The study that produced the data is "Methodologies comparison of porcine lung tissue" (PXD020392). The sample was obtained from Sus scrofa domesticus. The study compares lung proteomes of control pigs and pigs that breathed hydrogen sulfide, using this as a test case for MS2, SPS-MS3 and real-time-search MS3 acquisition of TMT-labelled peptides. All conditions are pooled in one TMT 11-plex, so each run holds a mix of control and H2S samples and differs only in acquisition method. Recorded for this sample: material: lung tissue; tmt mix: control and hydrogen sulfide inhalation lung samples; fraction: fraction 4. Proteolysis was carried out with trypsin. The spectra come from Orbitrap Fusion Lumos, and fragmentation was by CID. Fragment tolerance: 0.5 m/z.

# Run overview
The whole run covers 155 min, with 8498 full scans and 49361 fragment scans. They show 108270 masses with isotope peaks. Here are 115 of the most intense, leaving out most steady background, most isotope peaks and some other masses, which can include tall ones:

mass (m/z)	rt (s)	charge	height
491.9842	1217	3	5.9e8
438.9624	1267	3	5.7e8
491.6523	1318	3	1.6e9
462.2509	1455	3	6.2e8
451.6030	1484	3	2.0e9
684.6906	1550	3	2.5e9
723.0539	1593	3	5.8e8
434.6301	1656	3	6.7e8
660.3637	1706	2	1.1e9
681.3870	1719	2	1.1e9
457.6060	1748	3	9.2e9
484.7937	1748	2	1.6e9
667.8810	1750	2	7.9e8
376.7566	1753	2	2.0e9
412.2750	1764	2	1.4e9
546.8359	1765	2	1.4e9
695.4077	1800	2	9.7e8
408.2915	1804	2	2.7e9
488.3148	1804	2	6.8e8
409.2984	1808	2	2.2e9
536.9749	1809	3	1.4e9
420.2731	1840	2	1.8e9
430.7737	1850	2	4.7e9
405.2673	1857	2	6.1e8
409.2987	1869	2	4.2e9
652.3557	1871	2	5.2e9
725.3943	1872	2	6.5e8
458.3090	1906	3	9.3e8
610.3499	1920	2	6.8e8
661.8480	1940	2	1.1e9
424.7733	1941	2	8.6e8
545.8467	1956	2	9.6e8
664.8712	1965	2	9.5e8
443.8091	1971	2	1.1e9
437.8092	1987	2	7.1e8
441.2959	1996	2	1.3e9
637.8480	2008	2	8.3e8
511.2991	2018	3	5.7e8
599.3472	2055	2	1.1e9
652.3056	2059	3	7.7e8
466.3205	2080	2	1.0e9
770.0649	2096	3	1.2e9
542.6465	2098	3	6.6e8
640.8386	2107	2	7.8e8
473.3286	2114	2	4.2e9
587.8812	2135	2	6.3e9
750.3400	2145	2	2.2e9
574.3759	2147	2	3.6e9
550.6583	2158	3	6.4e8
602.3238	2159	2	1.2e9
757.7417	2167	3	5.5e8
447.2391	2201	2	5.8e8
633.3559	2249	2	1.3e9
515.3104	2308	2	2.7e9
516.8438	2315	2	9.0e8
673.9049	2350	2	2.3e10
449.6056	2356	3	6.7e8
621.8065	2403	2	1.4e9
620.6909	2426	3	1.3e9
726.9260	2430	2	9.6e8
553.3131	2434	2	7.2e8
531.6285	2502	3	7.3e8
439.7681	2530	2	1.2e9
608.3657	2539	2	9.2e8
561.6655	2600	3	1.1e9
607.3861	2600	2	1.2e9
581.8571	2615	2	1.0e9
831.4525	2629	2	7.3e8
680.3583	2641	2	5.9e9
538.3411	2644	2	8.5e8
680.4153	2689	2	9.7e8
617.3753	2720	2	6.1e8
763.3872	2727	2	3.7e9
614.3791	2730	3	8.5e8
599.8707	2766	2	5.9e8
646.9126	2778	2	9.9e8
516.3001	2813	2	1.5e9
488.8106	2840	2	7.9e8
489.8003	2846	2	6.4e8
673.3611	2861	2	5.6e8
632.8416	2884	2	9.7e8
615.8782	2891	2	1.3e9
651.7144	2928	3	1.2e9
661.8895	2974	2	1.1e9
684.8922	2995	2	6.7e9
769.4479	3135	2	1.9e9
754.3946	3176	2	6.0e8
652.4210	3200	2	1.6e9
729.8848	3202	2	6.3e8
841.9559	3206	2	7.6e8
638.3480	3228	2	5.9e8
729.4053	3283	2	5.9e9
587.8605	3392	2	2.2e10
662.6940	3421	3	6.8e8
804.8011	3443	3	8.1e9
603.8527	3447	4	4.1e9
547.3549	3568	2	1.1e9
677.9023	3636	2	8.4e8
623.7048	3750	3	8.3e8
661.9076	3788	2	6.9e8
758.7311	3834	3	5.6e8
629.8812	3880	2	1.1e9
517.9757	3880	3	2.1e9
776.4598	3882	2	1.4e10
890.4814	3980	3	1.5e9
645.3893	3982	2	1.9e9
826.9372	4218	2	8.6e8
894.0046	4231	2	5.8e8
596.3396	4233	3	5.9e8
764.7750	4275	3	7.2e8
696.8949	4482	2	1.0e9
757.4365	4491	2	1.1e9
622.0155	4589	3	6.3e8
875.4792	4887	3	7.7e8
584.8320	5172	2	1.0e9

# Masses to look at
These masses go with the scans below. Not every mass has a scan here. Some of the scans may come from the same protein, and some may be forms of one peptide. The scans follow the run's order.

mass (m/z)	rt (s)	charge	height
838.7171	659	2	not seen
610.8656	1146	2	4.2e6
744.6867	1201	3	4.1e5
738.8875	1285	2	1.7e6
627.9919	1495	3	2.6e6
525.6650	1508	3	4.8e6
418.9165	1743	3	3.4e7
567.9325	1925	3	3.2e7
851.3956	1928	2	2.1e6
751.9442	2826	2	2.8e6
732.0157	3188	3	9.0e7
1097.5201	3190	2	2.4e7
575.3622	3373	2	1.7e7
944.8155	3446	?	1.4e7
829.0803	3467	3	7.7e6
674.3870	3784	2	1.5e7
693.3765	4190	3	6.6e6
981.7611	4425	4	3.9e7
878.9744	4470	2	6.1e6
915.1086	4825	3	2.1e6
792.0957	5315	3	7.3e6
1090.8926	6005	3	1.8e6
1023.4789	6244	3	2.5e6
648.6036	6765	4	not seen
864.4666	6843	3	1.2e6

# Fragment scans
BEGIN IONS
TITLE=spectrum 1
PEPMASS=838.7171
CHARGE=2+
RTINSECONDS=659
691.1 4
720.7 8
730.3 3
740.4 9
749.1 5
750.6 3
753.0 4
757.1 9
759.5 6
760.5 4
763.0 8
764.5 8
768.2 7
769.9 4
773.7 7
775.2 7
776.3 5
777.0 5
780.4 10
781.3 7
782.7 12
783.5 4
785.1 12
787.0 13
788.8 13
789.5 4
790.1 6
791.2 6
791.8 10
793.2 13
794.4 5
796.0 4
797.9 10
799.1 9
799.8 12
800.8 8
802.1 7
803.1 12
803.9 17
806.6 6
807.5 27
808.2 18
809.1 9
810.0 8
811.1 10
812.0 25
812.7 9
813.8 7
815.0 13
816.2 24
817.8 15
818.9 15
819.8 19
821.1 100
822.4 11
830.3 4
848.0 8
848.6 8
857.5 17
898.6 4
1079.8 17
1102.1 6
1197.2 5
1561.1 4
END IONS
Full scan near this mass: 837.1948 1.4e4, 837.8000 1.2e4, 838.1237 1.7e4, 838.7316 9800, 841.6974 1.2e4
Peptide: not identified

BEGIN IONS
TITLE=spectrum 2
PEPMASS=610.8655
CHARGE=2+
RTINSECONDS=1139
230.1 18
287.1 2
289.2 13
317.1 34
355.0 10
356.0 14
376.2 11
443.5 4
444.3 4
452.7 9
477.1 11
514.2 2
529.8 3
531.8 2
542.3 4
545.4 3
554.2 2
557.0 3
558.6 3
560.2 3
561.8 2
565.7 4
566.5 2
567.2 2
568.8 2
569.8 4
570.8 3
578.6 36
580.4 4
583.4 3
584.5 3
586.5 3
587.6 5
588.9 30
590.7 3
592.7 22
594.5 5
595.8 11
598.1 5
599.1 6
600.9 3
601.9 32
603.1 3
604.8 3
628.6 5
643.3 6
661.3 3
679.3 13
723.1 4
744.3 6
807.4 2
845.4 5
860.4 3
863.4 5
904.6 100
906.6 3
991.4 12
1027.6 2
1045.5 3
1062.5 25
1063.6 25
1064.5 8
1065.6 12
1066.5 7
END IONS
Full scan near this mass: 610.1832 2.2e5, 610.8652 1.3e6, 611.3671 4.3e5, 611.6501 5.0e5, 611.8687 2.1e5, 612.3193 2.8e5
Peptide: [+229.1629]-SPQTTTK[+229.1629]
Confidence: 99%
Runners-up: none close
Explained peaks: y1 (376.2), y2 (477.1), y4 (679.3), y5 (807.4), y6 (904.6), y6(2+) (452.7), b1 (317.1), b3 (542.3), b4 (643.3), b5 (744.3), b6 (845.4), y3-18 (560.2), y4-18 (661.3), a1 (289.2), a3 (514.2), precursor-18(2+) (601.9)

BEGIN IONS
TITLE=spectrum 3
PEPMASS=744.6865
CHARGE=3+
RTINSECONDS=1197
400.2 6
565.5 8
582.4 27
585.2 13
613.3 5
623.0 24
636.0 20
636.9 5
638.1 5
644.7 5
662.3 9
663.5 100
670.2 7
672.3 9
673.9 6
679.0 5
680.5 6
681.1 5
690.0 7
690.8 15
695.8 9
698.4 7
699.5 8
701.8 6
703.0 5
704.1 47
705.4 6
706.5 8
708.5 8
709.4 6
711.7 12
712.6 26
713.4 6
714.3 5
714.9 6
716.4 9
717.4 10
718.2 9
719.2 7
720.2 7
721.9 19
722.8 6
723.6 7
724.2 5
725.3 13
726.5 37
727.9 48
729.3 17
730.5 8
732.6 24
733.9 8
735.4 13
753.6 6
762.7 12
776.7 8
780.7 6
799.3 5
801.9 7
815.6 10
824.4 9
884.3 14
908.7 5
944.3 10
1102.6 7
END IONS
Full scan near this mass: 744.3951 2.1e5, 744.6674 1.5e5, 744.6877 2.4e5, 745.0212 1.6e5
Peptide: [+229.1629]-TYPAHTDDGTSQGSPAGGQR
Confidence: 90%
Runners-up: none close
Explained peaks: y6 (585.2), y7 (672.3), y8 (729.3), y10 (944.3), y15(2+) (717.4), b4 (662.3), b5 (799.3), b10(2+) (644.7), b14(2+) (824.4), y15-18(2+) (708.5), y8 M+1 (730.5)

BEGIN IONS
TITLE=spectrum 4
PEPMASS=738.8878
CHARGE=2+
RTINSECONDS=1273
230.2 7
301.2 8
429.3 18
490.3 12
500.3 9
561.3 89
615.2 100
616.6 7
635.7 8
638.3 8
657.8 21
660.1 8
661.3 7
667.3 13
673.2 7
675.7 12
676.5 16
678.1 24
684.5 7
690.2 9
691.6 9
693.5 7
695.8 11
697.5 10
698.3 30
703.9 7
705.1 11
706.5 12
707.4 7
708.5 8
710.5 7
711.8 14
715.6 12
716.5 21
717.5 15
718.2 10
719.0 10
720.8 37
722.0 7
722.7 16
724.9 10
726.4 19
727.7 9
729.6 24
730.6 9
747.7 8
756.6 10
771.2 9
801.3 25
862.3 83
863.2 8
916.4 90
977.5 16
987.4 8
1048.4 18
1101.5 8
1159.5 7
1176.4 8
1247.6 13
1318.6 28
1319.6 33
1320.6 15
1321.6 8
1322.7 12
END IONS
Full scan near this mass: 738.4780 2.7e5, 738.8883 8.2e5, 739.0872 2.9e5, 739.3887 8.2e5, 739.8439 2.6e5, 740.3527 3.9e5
Peptide: [+229.1629]-AQADGEDAGGK[+229.1629]
Confidence: 99%
Runners-up: none close
Explained peaks: y3 (490.3), y4 (561.3), y7 (862.3), y8 (977.5), y9 (1048.4), y10 (1176.4), b1 (301.2), b2 (429.3), b3 (500.3), b4 (615.2), b6 (801.3), b7 (916.4), b8 (987.4), b10 (1101.5), y10-17 (1159.5), y7 M+1 (863.2)

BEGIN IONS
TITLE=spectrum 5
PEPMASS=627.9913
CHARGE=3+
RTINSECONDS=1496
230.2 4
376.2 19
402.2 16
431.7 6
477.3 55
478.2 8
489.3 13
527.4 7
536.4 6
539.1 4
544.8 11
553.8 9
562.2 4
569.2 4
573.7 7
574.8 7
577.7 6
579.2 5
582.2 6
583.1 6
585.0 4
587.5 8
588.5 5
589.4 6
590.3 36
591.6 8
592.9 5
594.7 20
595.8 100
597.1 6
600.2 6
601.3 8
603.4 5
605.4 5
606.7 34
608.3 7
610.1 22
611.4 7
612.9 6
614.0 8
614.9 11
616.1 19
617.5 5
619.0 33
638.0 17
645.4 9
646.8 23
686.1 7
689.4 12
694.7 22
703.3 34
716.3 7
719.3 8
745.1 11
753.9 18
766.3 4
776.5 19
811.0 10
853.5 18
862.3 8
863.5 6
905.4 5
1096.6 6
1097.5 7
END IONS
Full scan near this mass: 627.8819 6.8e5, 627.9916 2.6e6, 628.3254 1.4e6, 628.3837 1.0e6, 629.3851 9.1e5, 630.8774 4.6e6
Peptide: NM[+15.9949]NK[+229.1629]EDEGEITK[+229.1629]
Confidence: 99%
Runners-up: none close
Explained peaks: y2 (477.3), y3 (590.3), y4 (719.3), y5 (776.5), y6 (905.4), y10(2+) (811.0), b5 (862.3), b5(2+) (431.7), b6(2+) (489.3), b7(2+) (553.8), b8(2+) (582.2), b9(2+) (646.8), b10(2+) (703.3), b4-17 (716.3), b7-18(2+) (544.8), b9-18(2+) (638.0), y1 or b3 (376.2), b10-17(2+) or b10-18(2+) (694.7), b11(2+) or y9(2+) (753.9), y2 M+1 (478.2)

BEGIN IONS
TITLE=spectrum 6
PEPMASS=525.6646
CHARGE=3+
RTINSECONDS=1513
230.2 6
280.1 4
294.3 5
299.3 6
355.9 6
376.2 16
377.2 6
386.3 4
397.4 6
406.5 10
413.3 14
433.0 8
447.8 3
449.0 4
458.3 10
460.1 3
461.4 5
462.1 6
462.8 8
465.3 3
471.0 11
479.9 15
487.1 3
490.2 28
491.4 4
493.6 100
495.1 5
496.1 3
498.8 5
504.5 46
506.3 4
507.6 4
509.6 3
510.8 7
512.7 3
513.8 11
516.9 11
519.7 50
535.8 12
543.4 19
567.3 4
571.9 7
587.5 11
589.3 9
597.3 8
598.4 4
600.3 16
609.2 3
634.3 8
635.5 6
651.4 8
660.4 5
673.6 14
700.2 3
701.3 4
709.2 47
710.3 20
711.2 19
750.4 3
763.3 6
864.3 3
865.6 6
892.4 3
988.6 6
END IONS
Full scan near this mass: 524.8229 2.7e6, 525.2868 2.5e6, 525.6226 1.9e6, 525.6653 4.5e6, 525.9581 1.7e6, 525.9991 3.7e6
Peptide: [+229.1629]-K[+229.1629]PSGSAVGGK[+229.1629]
Confidence: 99%
Runners-up: none close
Explained peaks: y1 (376.2), y3 (490.2), y4 (589.3), y5 (660.4), y9 (988.6), b1 (587.5), b5(2+) (458.3), b6(2+) (493.6), b7(2+) (543.4), b8(2+) (571.9), b9(2+) (600.3), precursor-18(3+) (519.7), y3 M+1 (491.4)

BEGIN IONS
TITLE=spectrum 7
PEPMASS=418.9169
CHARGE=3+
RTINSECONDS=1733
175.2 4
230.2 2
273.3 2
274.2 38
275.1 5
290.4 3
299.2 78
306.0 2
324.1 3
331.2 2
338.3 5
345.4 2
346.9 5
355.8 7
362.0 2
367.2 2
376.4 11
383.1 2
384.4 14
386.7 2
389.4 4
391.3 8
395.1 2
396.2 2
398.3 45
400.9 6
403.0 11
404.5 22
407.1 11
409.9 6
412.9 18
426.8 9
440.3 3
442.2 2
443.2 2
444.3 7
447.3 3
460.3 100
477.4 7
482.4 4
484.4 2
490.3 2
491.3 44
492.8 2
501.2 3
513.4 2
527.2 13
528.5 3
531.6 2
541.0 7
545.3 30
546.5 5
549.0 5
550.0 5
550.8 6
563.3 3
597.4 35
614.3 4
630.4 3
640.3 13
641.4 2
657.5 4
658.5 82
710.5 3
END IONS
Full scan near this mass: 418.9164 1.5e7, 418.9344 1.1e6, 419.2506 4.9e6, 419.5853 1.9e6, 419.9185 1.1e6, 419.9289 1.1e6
Peptide: [+229.1629]-TITLHGEVR
Confidence: 99%
Runners-up: none close
Explained peaks: y1 (175.2), y2 (274.2), y3 (403.0), y4 (460.3), y5 (597.4), y5(2+) (299.2), y6 (710.5), b1 (331.2), b2 (444.3), b3 (545.3), b4 (658.5), b5(2+) (398.3), b6(2+) (426.8), b7(2+) (491.3), precursor-18(3+) (412.9), b3 M+1 (546.5)

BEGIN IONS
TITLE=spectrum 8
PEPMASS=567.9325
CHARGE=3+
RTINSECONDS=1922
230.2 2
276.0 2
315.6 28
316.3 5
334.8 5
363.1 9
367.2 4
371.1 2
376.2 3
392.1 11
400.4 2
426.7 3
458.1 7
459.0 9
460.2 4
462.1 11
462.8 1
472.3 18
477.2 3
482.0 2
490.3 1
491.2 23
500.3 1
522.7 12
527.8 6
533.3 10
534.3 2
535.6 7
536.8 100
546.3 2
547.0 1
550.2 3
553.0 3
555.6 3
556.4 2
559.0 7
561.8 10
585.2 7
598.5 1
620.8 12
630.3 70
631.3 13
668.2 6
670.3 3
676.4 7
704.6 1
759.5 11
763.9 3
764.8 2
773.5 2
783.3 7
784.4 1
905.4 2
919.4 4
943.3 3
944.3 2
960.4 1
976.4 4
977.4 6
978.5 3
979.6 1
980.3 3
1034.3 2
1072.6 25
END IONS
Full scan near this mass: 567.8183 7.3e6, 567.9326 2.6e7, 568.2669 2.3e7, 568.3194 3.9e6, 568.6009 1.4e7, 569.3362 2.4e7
Peptide: [+229.1629]-HWDDC[+57.0215]EPAVSTR
Confidence: 99%
Runners-up: none close
Explained peaks: y3 (363.1), y4 (462.1), y5 (533.3), y6 (630.3), y6(2+) (315.6), y7 (759.5), y8 (919.4), b1 (367.2), b3(2+) (334.8), b4 (783.3), b4(2+) (392.1), b5 (943.3), b5(2+) (472.3), b6 (1072.6), b6(2+) (536.8), b7(2+) (585.2), b8(2+) (620.8), b9(2+) (670.3), precursor-18(3+) (561.8), y5 M+1 (534.3), y6 M+1 (631.3), b4 M+1 (784.4), b5 M+1 (944.3)

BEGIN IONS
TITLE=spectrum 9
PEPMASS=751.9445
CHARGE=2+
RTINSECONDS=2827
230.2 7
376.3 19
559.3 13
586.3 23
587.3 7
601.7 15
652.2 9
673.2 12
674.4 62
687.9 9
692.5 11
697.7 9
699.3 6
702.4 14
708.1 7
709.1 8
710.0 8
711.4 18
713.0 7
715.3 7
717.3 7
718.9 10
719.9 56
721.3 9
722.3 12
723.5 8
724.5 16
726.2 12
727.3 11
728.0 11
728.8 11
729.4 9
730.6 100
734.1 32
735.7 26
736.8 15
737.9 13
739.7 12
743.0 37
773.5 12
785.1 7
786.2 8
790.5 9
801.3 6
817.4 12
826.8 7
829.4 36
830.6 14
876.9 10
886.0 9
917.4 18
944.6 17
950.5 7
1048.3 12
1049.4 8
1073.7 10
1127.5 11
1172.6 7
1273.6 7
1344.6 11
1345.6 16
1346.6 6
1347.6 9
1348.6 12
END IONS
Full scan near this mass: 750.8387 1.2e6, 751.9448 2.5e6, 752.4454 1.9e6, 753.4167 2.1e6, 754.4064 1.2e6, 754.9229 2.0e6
Peptide: [+229.1629]-TVEDVGSPLK[+229.1629]
Confidence: 99%
Runners-up: none close
Explained peaks: y1 (376.3), y3 (586.3), y5 (730.6), y6 (829.4), y7 (944.6), y8 (1073.7), y9 (1172.6), b3 (559.3), b4 (674.4), b5 (773.5), b7 (917.4), b9 (1127.5), precursor-18(2+) (743.0), y3 M+1 (587.3)

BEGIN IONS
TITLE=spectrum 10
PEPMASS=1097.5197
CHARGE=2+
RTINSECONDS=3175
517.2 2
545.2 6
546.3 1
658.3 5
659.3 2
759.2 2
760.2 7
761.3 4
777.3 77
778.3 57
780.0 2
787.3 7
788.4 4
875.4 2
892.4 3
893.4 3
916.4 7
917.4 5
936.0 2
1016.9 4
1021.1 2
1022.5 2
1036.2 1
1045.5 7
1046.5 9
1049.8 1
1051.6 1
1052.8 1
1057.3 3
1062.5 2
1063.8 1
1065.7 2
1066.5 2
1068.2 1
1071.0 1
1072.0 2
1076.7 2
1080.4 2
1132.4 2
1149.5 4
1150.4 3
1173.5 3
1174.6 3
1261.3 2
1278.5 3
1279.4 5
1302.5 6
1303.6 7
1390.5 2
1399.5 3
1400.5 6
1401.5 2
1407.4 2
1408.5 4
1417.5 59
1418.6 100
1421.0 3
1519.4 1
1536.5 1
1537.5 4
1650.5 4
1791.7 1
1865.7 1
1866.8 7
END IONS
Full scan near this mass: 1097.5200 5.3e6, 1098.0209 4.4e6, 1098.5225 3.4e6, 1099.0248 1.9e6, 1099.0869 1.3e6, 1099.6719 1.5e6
Peptide: [+229.1629]-VSEIEEEQEDPYLNDR
Confidence: 99%
Runners-up: none close
Explained peaks: y6 (777.3), y7 (892.4), y9 (1149.5), y10 (1278.5), y11 (1407.4), b3 (545.2), b4 (658.3), b5 (787.3), b6 (916.4), b7 (1045.5), b8 (1173.5), b9 (1302.5), b10 (1417.5), y6-18 (759.2), y11-17 (1390.5), b10-18 (1399.5), b10-17 (1400.5), b3 M+1 (546.3), b4 M+1 (659.3), b5 M+1 (788.4), b6 M+1 (917.4), y9 M+1 (1150.4), b10-17 M+1 (1401.5)

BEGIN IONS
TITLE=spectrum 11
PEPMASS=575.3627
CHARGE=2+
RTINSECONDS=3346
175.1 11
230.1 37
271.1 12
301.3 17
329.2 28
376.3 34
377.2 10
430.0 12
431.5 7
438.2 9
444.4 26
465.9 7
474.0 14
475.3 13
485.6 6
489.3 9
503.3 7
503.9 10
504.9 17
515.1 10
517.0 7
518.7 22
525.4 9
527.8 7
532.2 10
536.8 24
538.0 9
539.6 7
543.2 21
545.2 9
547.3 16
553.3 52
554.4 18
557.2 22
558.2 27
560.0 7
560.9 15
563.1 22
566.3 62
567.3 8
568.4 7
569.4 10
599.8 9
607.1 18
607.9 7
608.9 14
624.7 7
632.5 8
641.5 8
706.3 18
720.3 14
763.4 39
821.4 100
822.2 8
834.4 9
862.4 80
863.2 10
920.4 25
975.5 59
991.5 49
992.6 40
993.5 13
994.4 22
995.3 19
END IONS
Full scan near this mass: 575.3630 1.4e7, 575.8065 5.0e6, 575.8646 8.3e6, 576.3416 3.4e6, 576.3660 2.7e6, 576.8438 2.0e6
Peptide: [+229.1629]-VTIYGVIR
Confidence: 99%
Runners-up: none close
Explained peaks: y1 (175.1), y5 (607.1), y6 (720.3), y7 (821.4), b1 (329.2), b3 (543.2), b4 (706.3), b5 (763.4), b6 (862.4), b7 (975.5), y2-17 (271.1), a1 (301.3), precursor-18(2+) (566.3), y7 M+1 (822.2)

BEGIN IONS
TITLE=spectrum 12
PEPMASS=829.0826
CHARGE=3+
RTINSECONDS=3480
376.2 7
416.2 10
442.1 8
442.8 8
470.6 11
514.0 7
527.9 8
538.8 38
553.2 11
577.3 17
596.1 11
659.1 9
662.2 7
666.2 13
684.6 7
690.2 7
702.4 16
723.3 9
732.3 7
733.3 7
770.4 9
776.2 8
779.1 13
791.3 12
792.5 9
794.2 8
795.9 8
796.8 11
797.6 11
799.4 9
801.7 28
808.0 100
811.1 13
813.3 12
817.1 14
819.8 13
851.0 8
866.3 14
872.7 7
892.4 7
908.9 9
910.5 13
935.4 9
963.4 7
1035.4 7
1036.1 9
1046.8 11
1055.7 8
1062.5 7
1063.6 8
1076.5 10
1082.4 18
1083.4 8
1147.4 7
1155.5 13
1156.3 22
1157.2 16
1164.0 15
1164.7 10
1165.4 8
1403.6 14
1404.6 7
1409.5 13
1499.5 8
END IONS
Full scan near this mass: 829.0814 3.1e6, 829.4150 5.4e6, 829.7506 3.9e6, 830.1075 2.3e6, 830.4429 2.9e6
Peptide: [+229.1629]-M[+15.9949]NQAGTSFPDDPSLLLHGPSR
Confidence: 99%
Runners-up: none close
Explained peaks: y4 (416.2), y5 (553.2), y6 (666.2), y8 (892.4), y10 (1076.5), y10(2+) (538.8), y11(2+) (596.1), y13 (1403.6), y13(2+) (702.4), y15(2+) (819.8), b4 (690.2), b7 (935.4), b8 (1082.4), b11 (1409.5), b13(2+) (797.6), b15(2+) (910.5), b17(2+) (1035.4), b20(2+) (1156.3), a4 (662.2), b8 M+1 (1083.4), y13 M+1 (1404.6)

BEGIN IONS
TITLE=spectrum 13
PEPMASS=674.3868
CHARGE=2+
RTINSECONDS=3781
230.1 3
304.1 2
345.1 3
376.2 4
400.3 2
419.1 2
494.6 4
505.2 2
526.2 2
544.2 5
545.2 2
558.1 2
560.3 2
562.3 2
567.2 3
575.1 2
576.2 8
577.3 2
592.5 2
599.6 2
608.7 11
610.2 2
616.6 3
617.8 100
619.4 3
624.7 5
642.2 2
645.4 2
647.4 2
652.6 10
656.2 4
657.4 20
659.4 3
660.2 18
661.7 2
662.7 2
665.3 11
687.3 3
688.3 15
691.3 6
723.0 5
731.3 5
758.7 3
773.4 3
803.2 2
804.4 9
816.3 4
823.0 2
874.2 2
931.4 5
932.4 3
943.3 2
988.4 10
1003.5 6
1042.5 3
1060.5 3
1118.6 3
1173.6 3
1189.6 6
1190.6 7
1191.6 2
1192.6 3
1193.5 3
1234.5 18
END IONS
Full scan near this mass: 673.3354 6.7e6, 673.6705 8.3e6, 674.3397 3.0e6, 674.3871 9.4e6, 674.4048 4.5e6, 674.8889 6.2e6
Peptide: [+229.1629]-DTVDLTSVLR
Confidence: 90%
Runners-up: none close
Explained peaks: y6 (688.3), y9 (1003.5), b1 (345.1), b4 (660.2), b5 (773.4), b8 (1060.5), b9 (1173.6), b4-18 (642.2), b7-18 (943.3), b8-18 (1042.5), precursor-18(2+) (665.3)

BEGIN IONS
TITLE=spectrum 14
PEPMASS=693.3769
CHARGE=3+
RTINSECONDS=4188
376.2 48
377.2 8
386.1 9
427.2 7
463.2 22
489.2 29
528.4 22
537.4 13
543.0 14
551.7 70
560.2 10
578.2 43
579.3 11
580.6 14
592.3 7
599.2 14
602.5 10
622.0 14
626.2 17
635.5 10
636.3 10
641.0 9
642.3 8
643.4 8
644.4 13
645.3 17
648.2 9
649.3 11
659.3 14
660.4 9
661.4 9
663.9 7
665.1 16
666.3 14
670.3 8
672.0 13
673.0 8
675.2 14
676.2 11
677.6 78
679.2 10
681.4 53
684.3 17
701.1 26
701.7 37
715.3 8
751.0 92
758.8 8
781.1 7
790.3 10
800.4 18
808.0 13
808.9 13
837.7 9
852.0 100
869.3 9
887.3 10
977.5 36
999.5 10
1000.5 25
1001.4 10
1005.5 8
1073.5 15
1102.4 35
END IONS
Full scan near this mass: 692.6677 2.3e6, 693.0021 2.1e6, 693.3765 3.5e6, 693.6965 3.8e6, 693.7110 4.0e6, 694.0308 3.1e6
Peptide: [+229.1629]-QLEAESWSQIVDSK[+229.1629]
Confidence: 99%
Runners-up: none close
Explained peaks: y1 (376.2), y2 (463.2), y3 (578.2), y5 (790.3), y7 (1005.5), b5 (800.4), b6 (887.3), b7 (1073.5), b7(2+) (537.4), b10(2+) (701.7), b11(2+) (751.0), b12(2+) (808.9), b13(2+) (852.0), y3-18 (560.2), y4-18 (659.3), y1 M+1 (377.2), y3 M+1 (579.3)

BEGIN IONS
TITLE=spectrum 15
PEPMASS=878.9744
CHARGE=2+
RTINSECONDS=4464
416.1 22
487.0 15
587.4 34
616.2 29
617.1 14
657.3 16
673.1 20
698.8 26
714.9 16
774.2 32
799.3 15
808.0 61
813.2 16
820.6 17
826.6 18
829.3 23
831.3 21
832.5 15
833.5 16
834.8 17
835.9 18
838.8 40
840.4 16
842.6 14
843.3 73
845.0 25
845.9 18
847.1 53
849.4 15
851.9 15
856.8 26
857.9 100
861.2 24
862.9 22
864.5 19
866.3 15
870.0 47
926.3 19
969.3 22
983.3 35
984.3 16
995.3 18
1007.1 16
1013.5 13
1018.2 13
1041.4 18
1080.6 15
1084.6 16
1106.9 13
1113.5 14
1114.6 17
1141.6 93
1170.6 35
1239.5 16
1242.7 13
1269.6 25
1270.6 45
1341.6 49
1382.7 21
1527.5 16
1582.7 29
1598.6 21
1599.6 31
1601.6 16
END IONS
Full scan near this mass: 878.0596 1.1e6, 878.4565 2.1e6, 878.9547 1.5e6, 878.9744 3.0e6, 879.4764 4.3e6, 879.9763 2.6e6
Peptide: [+229.1629]-WAEGTGPLEVLAER
Confidence: 99%
Runners-up: none close
Explained peaks: y5 (587.4), y7 (829.3), y8 (926.3), y9 (983.3), y10 (1084.6), y11 (1141.6), y12 (1270.6), y13 (1341.6), b1 (416.1), b2 (487.0), b3 (616.2), b4 (673.1), b5 (774.2), b6 (831.3), b8 (1041.4), b9 (1170.6), b10 (1269.6), b11 (1382.7), b13 (1582.7), b6-18 (813.2), precursor-18(2+) (870.0), b3 M+1 (617.1), y9 M+1 (984.3)

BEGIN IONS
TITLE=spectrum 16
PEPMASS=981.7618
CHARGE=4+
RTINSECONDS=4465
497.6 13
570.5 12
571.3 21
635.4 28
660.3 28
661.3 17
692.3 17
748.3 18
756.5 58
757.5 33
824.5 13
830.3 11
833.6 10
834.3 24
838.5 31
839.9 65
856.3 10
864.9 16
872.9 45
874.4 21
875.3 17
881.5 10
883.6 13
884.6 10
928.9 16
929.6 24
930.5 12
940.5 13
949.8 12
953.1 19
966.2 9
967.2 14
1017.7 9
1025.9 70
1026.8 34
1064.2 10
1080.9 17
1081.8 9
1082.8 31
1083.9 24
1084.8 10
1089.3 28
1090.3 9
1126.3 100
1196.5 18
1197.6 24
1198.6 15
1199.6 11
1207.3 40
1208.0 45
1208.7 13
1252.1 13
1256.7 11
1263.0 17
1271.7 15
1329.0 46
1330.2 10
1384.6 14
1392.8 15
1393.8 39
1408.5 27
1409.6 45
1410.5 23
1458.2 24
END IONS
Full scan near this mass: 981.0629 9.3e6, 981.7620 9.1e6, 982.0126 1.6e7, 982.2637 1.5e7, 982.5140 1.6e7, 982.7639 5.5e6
Peptide: [+229.1629]-TTIDLTHEENQYSIGNLK[+229.1629]PDTEYEVSLISR
Confidence: 99%
Runners-up: none close
Explained peaks: y10 (1196.5), y12 (1408.5), y13(2+) (883.6), y16(2+) (1025.9), y19(2+) (1207.3), y22(2+) (1392.8), b4 (660.3), b6 (874.4), b9(2+) (635.4), b10(2+) (692.3), b11(2+) (756.5), b13(2+) (881.5), y22(3+) or b14-18(2+) (928.9)

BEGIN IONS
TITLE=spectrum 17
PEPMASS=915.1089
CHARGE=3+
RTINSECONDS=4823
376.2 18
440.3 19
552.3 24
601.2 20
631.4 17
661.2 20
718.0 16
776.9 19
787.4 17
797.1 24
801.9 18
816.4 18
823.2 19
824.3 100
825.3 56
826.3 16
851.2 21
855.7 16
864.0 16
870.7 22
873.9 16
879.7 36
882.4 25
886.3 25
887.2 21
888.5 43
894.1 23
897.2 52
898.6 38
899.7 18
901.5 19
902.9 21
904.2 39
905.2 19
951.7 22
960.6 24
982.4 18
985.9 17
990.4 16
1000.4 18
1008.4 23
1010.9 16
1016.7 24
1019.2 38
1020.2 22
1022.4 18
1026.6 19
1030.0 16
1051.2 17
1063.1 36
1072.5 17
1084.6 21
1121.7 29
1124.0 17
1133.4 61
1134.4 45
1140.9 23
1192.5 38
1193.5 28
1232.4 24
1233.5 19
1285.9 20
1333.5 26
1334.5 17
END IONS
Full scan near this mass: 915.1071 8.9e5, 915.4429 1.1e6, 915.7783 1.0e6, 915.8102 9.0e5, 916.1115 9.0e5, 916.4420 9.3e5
Peptide: [+229.1629]-VFGAGYPSLASMTVNDWYDQHR
Confidence: 99%
Runners-up: none close
Explained peaks: y3 (440.3), y5 (718.0), y6 (904.2), y7 (1019.2), y8 (1133.4), y9 (1232.4), y10 (1333.5), y16(2+) (960.6), b5 (661.2), b6 (824.3), b8 (1008.4), b9 (1121.7), b10 (1192.5), y6-18 (886.3), b8-18 (990.4), b11-18(2+) (631.4), b6 M+1 (825.3), y6 M+1 (905.2), y7 M+1 (1020.2), y8 M+1 (1134.4), b10 M+1 (1193.5), y9 M+1 (1233.5), y10 M+1 (1334.5)

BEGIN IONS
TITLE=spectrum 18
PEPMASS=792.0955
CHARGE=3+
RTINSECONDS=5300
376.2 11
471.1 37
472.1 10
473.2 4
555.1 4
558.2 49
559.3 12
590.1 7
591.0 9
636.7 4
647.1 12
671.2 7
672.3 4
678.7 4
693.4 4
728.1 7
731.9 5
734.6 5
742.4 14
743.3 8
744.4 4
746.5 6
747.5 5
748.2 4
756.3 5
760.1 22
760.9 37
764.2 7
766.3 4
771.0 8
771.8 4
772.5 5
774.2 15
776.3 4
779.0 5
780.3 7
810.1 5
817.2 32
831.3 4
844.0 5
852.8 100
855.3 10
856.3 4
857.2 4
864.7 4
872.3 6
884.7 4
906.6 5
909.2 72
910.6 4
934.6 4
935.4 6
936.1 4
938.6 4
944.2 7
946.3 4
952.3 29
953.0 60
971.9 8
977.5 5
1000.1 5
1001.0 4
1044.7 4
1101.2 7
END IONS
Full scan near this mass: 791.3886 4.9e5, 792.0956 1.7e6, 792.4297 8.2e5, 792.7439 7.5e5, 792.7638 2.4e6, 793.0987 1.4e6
Peptide: [+229.1629]-GFGGAMTDAAALNILALSPQAR
Confidence: 90%
Runners-up: none close
Explained peaks: y4 (471.1), y5 (558.2), y6 (671.2), y7 (742.4), y8 (855.3), y21(2+) (1044.7), b12(2+) (647.1), b14(2+) (760.1), b15(2+) (817.2), b16(2+) (852.8), b17(2+) (909.2), b18(2+) (952.3), y4 M+1 (472.1), y5 M+1 (559.3), y7 M+1 (743.3), y8 M+1 (856.3)

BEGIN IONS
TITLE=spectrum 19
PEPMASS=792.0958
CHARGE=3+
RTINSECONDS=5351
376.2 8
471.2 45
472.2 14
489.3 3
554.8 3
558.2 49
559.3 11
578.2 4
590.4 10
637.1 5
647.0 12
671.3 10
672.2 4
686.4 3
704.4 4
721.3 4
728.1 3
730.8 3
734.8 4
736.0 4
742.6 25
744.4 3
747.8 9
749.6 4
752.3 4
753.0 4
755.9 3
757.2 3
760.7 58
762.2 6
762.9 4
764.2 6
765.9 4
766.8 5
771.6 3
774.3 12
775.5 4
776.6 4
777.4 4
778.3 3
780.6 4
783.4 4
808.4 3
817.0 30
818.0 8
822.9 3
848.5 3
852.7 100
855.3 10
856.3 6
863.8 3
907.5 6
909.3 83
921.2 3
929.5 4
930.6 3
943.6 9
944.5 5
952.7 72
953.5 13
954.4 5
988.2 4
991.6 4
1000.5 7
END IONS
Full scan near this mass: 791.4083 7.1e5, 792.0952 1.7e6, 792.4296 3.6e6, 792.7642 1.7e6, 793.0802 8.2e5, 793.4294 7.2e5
The same precursor as scan 18. Recurring here: scan 18's b15(2+), b16(2+), b17(2+), b18(2+), y4, y5, y6 and y8.
Peptide: [+229.1629]-GFGGAMTDAAALNILALSPQAR
Confidence: 90%
Runners-up: none close
Explained peaks: y4 (471.2), y5 (558.2), y6 (671.3), y8 (855.3), b11(2+) (590.4), b12(2+) (647.0), b14(2+) (760.7), b15(2+) (817.0), b16(2+) (852.7), b17(2+) (909.3), b18(2+) (952.7), b18-18(2+) (943.6), y4 M+1 (472.2), y5 M+1 (559.3), y6 M+1 (672.2), y8 M+1 (856.3)

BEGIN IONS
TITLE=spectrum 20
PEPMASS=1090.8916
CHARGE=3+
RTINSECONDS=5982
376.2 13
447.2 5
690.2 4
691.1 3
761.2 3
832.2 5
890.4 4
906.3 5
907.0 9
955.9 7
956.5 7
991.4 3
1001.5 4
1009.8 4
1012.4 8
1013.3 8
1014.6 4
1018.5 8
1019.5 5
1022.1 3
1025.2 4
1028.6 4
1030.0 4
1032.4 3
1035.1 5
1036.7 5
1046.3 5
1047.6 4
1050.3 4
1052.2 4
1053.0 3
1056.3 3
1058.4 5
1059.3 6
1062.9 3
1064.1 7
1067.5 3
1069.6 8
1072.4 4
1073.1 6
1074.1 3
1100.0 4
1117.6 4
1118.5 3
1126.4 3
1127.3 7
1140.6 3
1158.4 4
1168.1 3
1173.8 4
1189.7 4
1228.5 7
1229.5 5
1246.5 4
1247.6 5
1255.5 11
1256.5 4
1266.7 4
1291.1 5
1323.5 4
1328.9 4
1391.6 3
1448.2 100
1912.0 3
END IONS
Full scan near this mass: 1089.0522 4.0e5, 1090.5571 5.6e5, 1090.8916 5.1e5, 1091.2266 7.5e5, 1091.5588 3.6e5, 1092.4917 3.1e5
Peptide: [+229.1629]-LDWTSPEGIYEQYVIEVQEADQAK[+229.1629] picked at isotope +1
Confidence: 75%
Runners-up: [+229.1629]-LDWTSPEGIYEQ[+0.9840]YVIEVQEADQAK[+229.1629] (10%); [+229.1629]-LDWTSPEGIYEQYVIEVQ[+0.9840]EADQAK[+229.1629] (10%)
Either deamidation, or the instrument picked a heavier isotope.
Explained peaks under the best match: y1 (376.2), y2 (447.2), y4 (690.2), y6 (890.4), y7 (1018.5), y9 (1246.5), b5 (832.2), b7 (1058.4), b10 (1391.6), b13(2+) (906.3), b14(2+) (955.9), b17(2+) (1126.4), b19(2+) (1255.5), b23(2+) (1448.2), y7-17 (1001.5), y15-17(2+) (1013.3), y7 M+1 (1019.5)

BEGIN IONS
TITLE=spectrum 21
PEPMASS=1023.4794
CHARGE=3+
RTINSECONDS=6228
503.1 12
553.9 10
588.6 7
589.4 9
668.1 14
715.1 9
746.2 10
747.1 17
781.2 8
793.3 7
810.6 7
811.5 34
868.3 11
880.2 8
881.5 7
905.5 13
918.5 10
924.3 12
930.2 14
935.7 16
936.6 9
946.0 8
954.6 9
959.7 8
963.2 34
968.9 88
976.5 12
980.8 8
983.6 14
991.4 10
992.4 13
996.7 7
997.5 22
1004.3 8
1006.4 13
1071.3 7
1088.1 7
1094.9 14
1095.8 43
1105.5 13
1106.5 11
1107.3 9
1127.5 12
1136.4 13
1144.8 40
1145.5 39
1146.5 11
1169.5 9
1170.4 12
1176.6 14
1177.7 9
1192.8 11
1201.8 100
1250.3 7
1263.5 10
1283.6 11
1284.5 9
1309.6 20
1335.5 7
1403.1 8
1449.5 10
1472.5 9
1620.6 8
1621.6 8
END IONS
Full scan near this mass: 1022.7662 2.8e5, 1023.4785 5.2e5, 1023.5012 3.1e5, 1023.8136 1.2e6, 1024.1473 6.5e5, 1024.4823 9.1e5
Peptide: [+229.1629]-ADFINDAEASDLENPEDIVINC[+57.0215]EVF
Confidence: 90%
Runners-up: none close
Explained peaks: y6 (781.2), b6 (905.5), b7 (976.5), b8 (1105.5), b9 (1176.6), b10 (1263.5), b16(2+) (980.8), b18(2+) (1094.9), b19(2+) (1144.8), b23(2+) (1403.1), b8 M+1 (1106.5), b9 M+1 (1177.7)

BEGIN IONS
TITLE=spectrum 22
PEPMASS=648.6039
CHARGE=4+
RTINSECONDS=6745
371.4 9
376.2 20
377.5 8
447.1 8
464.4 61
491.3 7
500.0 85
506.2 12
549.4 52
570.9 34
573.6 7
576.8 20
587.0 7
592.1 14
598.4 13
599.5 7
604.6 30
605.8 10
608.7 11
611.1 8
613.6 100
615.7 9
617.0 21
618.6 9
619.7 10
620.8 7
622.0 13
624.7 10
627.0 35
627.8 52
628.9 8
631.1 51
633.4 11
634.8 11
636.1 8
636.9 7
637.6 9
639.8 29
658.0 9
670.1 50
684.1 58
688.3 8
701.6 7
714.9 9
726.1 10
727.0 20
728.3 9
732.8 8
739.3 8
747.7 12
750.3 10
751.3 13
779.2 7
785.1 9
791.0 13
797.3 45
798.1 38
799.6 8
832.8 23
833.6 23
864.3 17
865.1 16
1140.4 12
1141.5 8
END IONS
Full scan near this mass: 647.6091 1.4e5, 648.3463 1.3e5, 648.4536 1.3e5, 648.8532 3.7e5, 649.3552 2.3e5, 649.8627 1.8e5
Peptide: [+229.1629]-WDGYLFELLQVADAHLDK[+229.1629]
Confidence: 99%
Runners-up: none close
Explained peaks: y1 (376.2), y2 (491.3), y4(2+) (371.4), y6(2+) (464.4), y7(2+) (500.0), y8(2+) (549.4), y9(2+) (613.6), y10(2+) (670.1), y10(3+) (447.1), y12(2+) (791.0), y13(3+) (576.8), b4 (751.3), b7 (1140.4), b9(2+) (684.1), b11(2+) (797.3), b12(2+) (832.8), b5 or y13(2+) (864.3), b7 M+1 (1141.5)

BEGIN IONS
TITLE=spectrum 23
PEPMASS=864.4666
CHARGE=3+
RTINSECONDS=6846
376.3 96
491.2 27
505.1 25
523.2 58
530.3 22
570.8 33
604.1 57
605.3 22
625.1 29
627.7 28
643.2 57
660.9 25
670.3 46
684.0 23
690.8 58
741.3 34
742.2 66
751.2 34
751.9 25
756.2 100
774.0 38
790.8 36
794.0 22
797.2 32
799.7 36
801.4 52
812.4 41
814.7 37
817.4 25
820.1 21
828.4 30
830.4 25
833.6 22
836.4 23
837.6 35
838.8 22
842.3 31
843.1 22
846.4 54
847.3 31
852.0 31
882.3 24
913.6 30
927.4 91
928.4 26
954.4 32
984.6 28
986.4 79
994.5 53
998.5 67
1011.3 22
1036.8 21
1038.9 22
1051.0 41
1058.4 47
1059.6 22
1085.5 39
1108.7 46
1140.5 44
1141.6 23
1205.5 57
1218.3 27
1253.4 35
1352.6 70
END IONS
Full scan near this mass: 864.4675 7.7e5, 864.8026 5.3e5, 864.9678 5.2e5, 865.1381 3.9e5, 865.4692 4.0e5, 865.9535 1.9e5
The same neutral mass as scan 22, in a different charge state, but 2 min later. Shared peaks include scan 22's b7, b9(2+), y1, y2, y10(2+) and y12(2+).
Peptide: [+229.1629]-WDGYLFELLQVADAHLDK[+229.1629]
Confidence: 99%
Runners-up: none close
Explained peaks: y1 (376.3), y2 (491.2), y4 (741.3), y5 (812.4), y6 (927.4), y7 (998.5), y10(2+) (670.3), y12(2+) (790.8), b6 (1011.3), b7 (1140.5), b9(2+) (684.0), b15(2+) (994.5), b16(2+) (1051.0), b17(2+) (1108.7), y10-18(2+) (660.9), b5-18 (846.4), a5 (836.4), b5-18 M+1 (847.3), y6 M+1 (928.4), b7 M+1 (1141.6)

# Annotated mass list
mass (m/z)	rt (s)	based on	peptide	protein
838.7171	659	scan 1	no label	-
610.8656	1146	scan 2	[+229.1629]-SPQTTTK[+229.1629]	Tenascin (A0A8D1IU62)
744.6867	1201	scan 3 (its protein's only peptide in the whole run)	[+229.1629]-TYPAHTDDGTSQGSPAGGQR	EGF-like domain-containing protein (A0A4X1TN20) (rests on one peptide)
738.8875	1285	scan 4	[+229.1629]-AQADGEDAGGK[+229.1629]	MICAL1
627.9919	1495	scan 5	NM[+15.9949]NK[+229.1629]EDEGEITK[+229.1629]	Tenascin (A0A8D1IU62)
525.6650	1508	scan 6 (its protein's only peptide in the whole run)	[+229.1629]-K[+229.1629]PSGSAVGGK[+229.1629]	MARK3 (rests on one peptide)
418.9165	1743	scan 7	[+229.1629]-TITLHGEVR	Tenascin (A0A8D1IU62)
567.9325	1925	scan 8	[+229.1629]-HWDDC[+57.0215]EPAVSTR	Histidine-rich glycoprotein (A0A8D1ISJ5)
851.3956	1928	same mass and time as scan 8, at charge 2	[+229.1629]-HWDDC[+57.0215]EPAVSTR	Histidine-rich glycoprotein (A0A8D1ISJ5)
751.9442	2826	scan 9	[+229.1629]-TVEDVGSPLK[+229.1629]	Uncharacterized protein (A0A4X1URD4)
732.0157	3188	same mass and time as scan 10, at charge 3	[+229.1629]-VSEIEEEQEDPYLNDR	FBLN1
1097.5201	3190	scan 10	[+229.1629]-VSEIEEEQEDPYLNDR	FBLN1
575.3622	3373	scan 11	[+229.1629]-VTIYGVIR	Tenascin (A0A8D1IU62)
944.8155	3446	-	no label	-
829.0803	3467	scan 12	[+229.1629]-M[+15.9949]NQAGTSFPDDPSLLLHGPSR	Uncharacterized protein (A0A4X1URD4)
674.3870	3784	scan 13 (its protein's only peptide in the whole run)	[+229.1629]-DTVDLTSVLR	ADPRS (rests on one peptide)
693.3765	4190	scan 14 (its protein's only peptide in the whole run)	[+229.1629]-QLEAESWSQIVDSK[+229.1629]	AKAP13 (rests on one peptide)
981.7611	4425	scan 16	[+229.1629]-TTIDLTHEENQYSIGNLK[+229.1629]PDTEYEVSLISR	Tenascin (A0A8D1IU62)
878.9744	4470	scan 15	[+229.1629]-WAEGTGPLEVLAER	MICAL1
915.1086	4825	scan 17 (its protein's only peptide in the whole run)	[+229.1629]-VFGAGYPSLASMTVNDWYDQHR	IGBP1 (rests on one peptide)
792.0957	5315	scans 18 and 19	[+229.1629]-GFGGAMTDAAALNILALSPQAR	GBA1
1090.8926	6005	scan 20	[+229.1629]-LDWTSPEGIYEQYVIEVQEADQAK[+229.1629] picked at isotope +1 (uncertain)	Tenascin (A0A8D1IU62)
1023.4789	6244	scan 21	[+229.1629]-ADFINDAEASDLENPEDIVINC[+57.0215]EVF	Histidine-rich glycoprotein (A0A8D1ISJ5)
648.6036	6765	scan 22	[+229.1629]-WDGYLFELLQVADAHLDK[+229.1629]	Histidine-rich glycoprotein (A0A8D1ISJ5)
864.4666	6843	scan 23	[+229.1629]-WDGYLFELLQVADAHLDK[+229.1629]	Histidine-rich glycoprotein (A0A8D1ISJ5)

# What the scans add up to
- Scans 2, 5, 7, 11, 16 and 20: 6 peptides of Tenascin (A0A8D1IU62). These scans cover residues 875-886, 974-1003, 1070-1076, 1401-1424, 1450-1458 and 1542-1549 of its 2420 residues.
- Scans 4 and 15: 2 peptides of [F-actin]-monooxygenase MICAL1 (MICAL1, A0A8D0KH97). These scans cover residues 423-436 and 647-657 of its 1122 residues.
- Scans 8, 21, 22 and 23: 3 peptides of Histidine-rich glycoprotein (A0A8D1ISJ5). These scans cover residues 46-63, 88-99 and 220-244 of its 561 residues.
- Scans 9 and 12: 2 peptides of Uncharacterized protein (A0A4X1URD4). These scans cover residues 332-352 and 773-782 of its 1122 residues.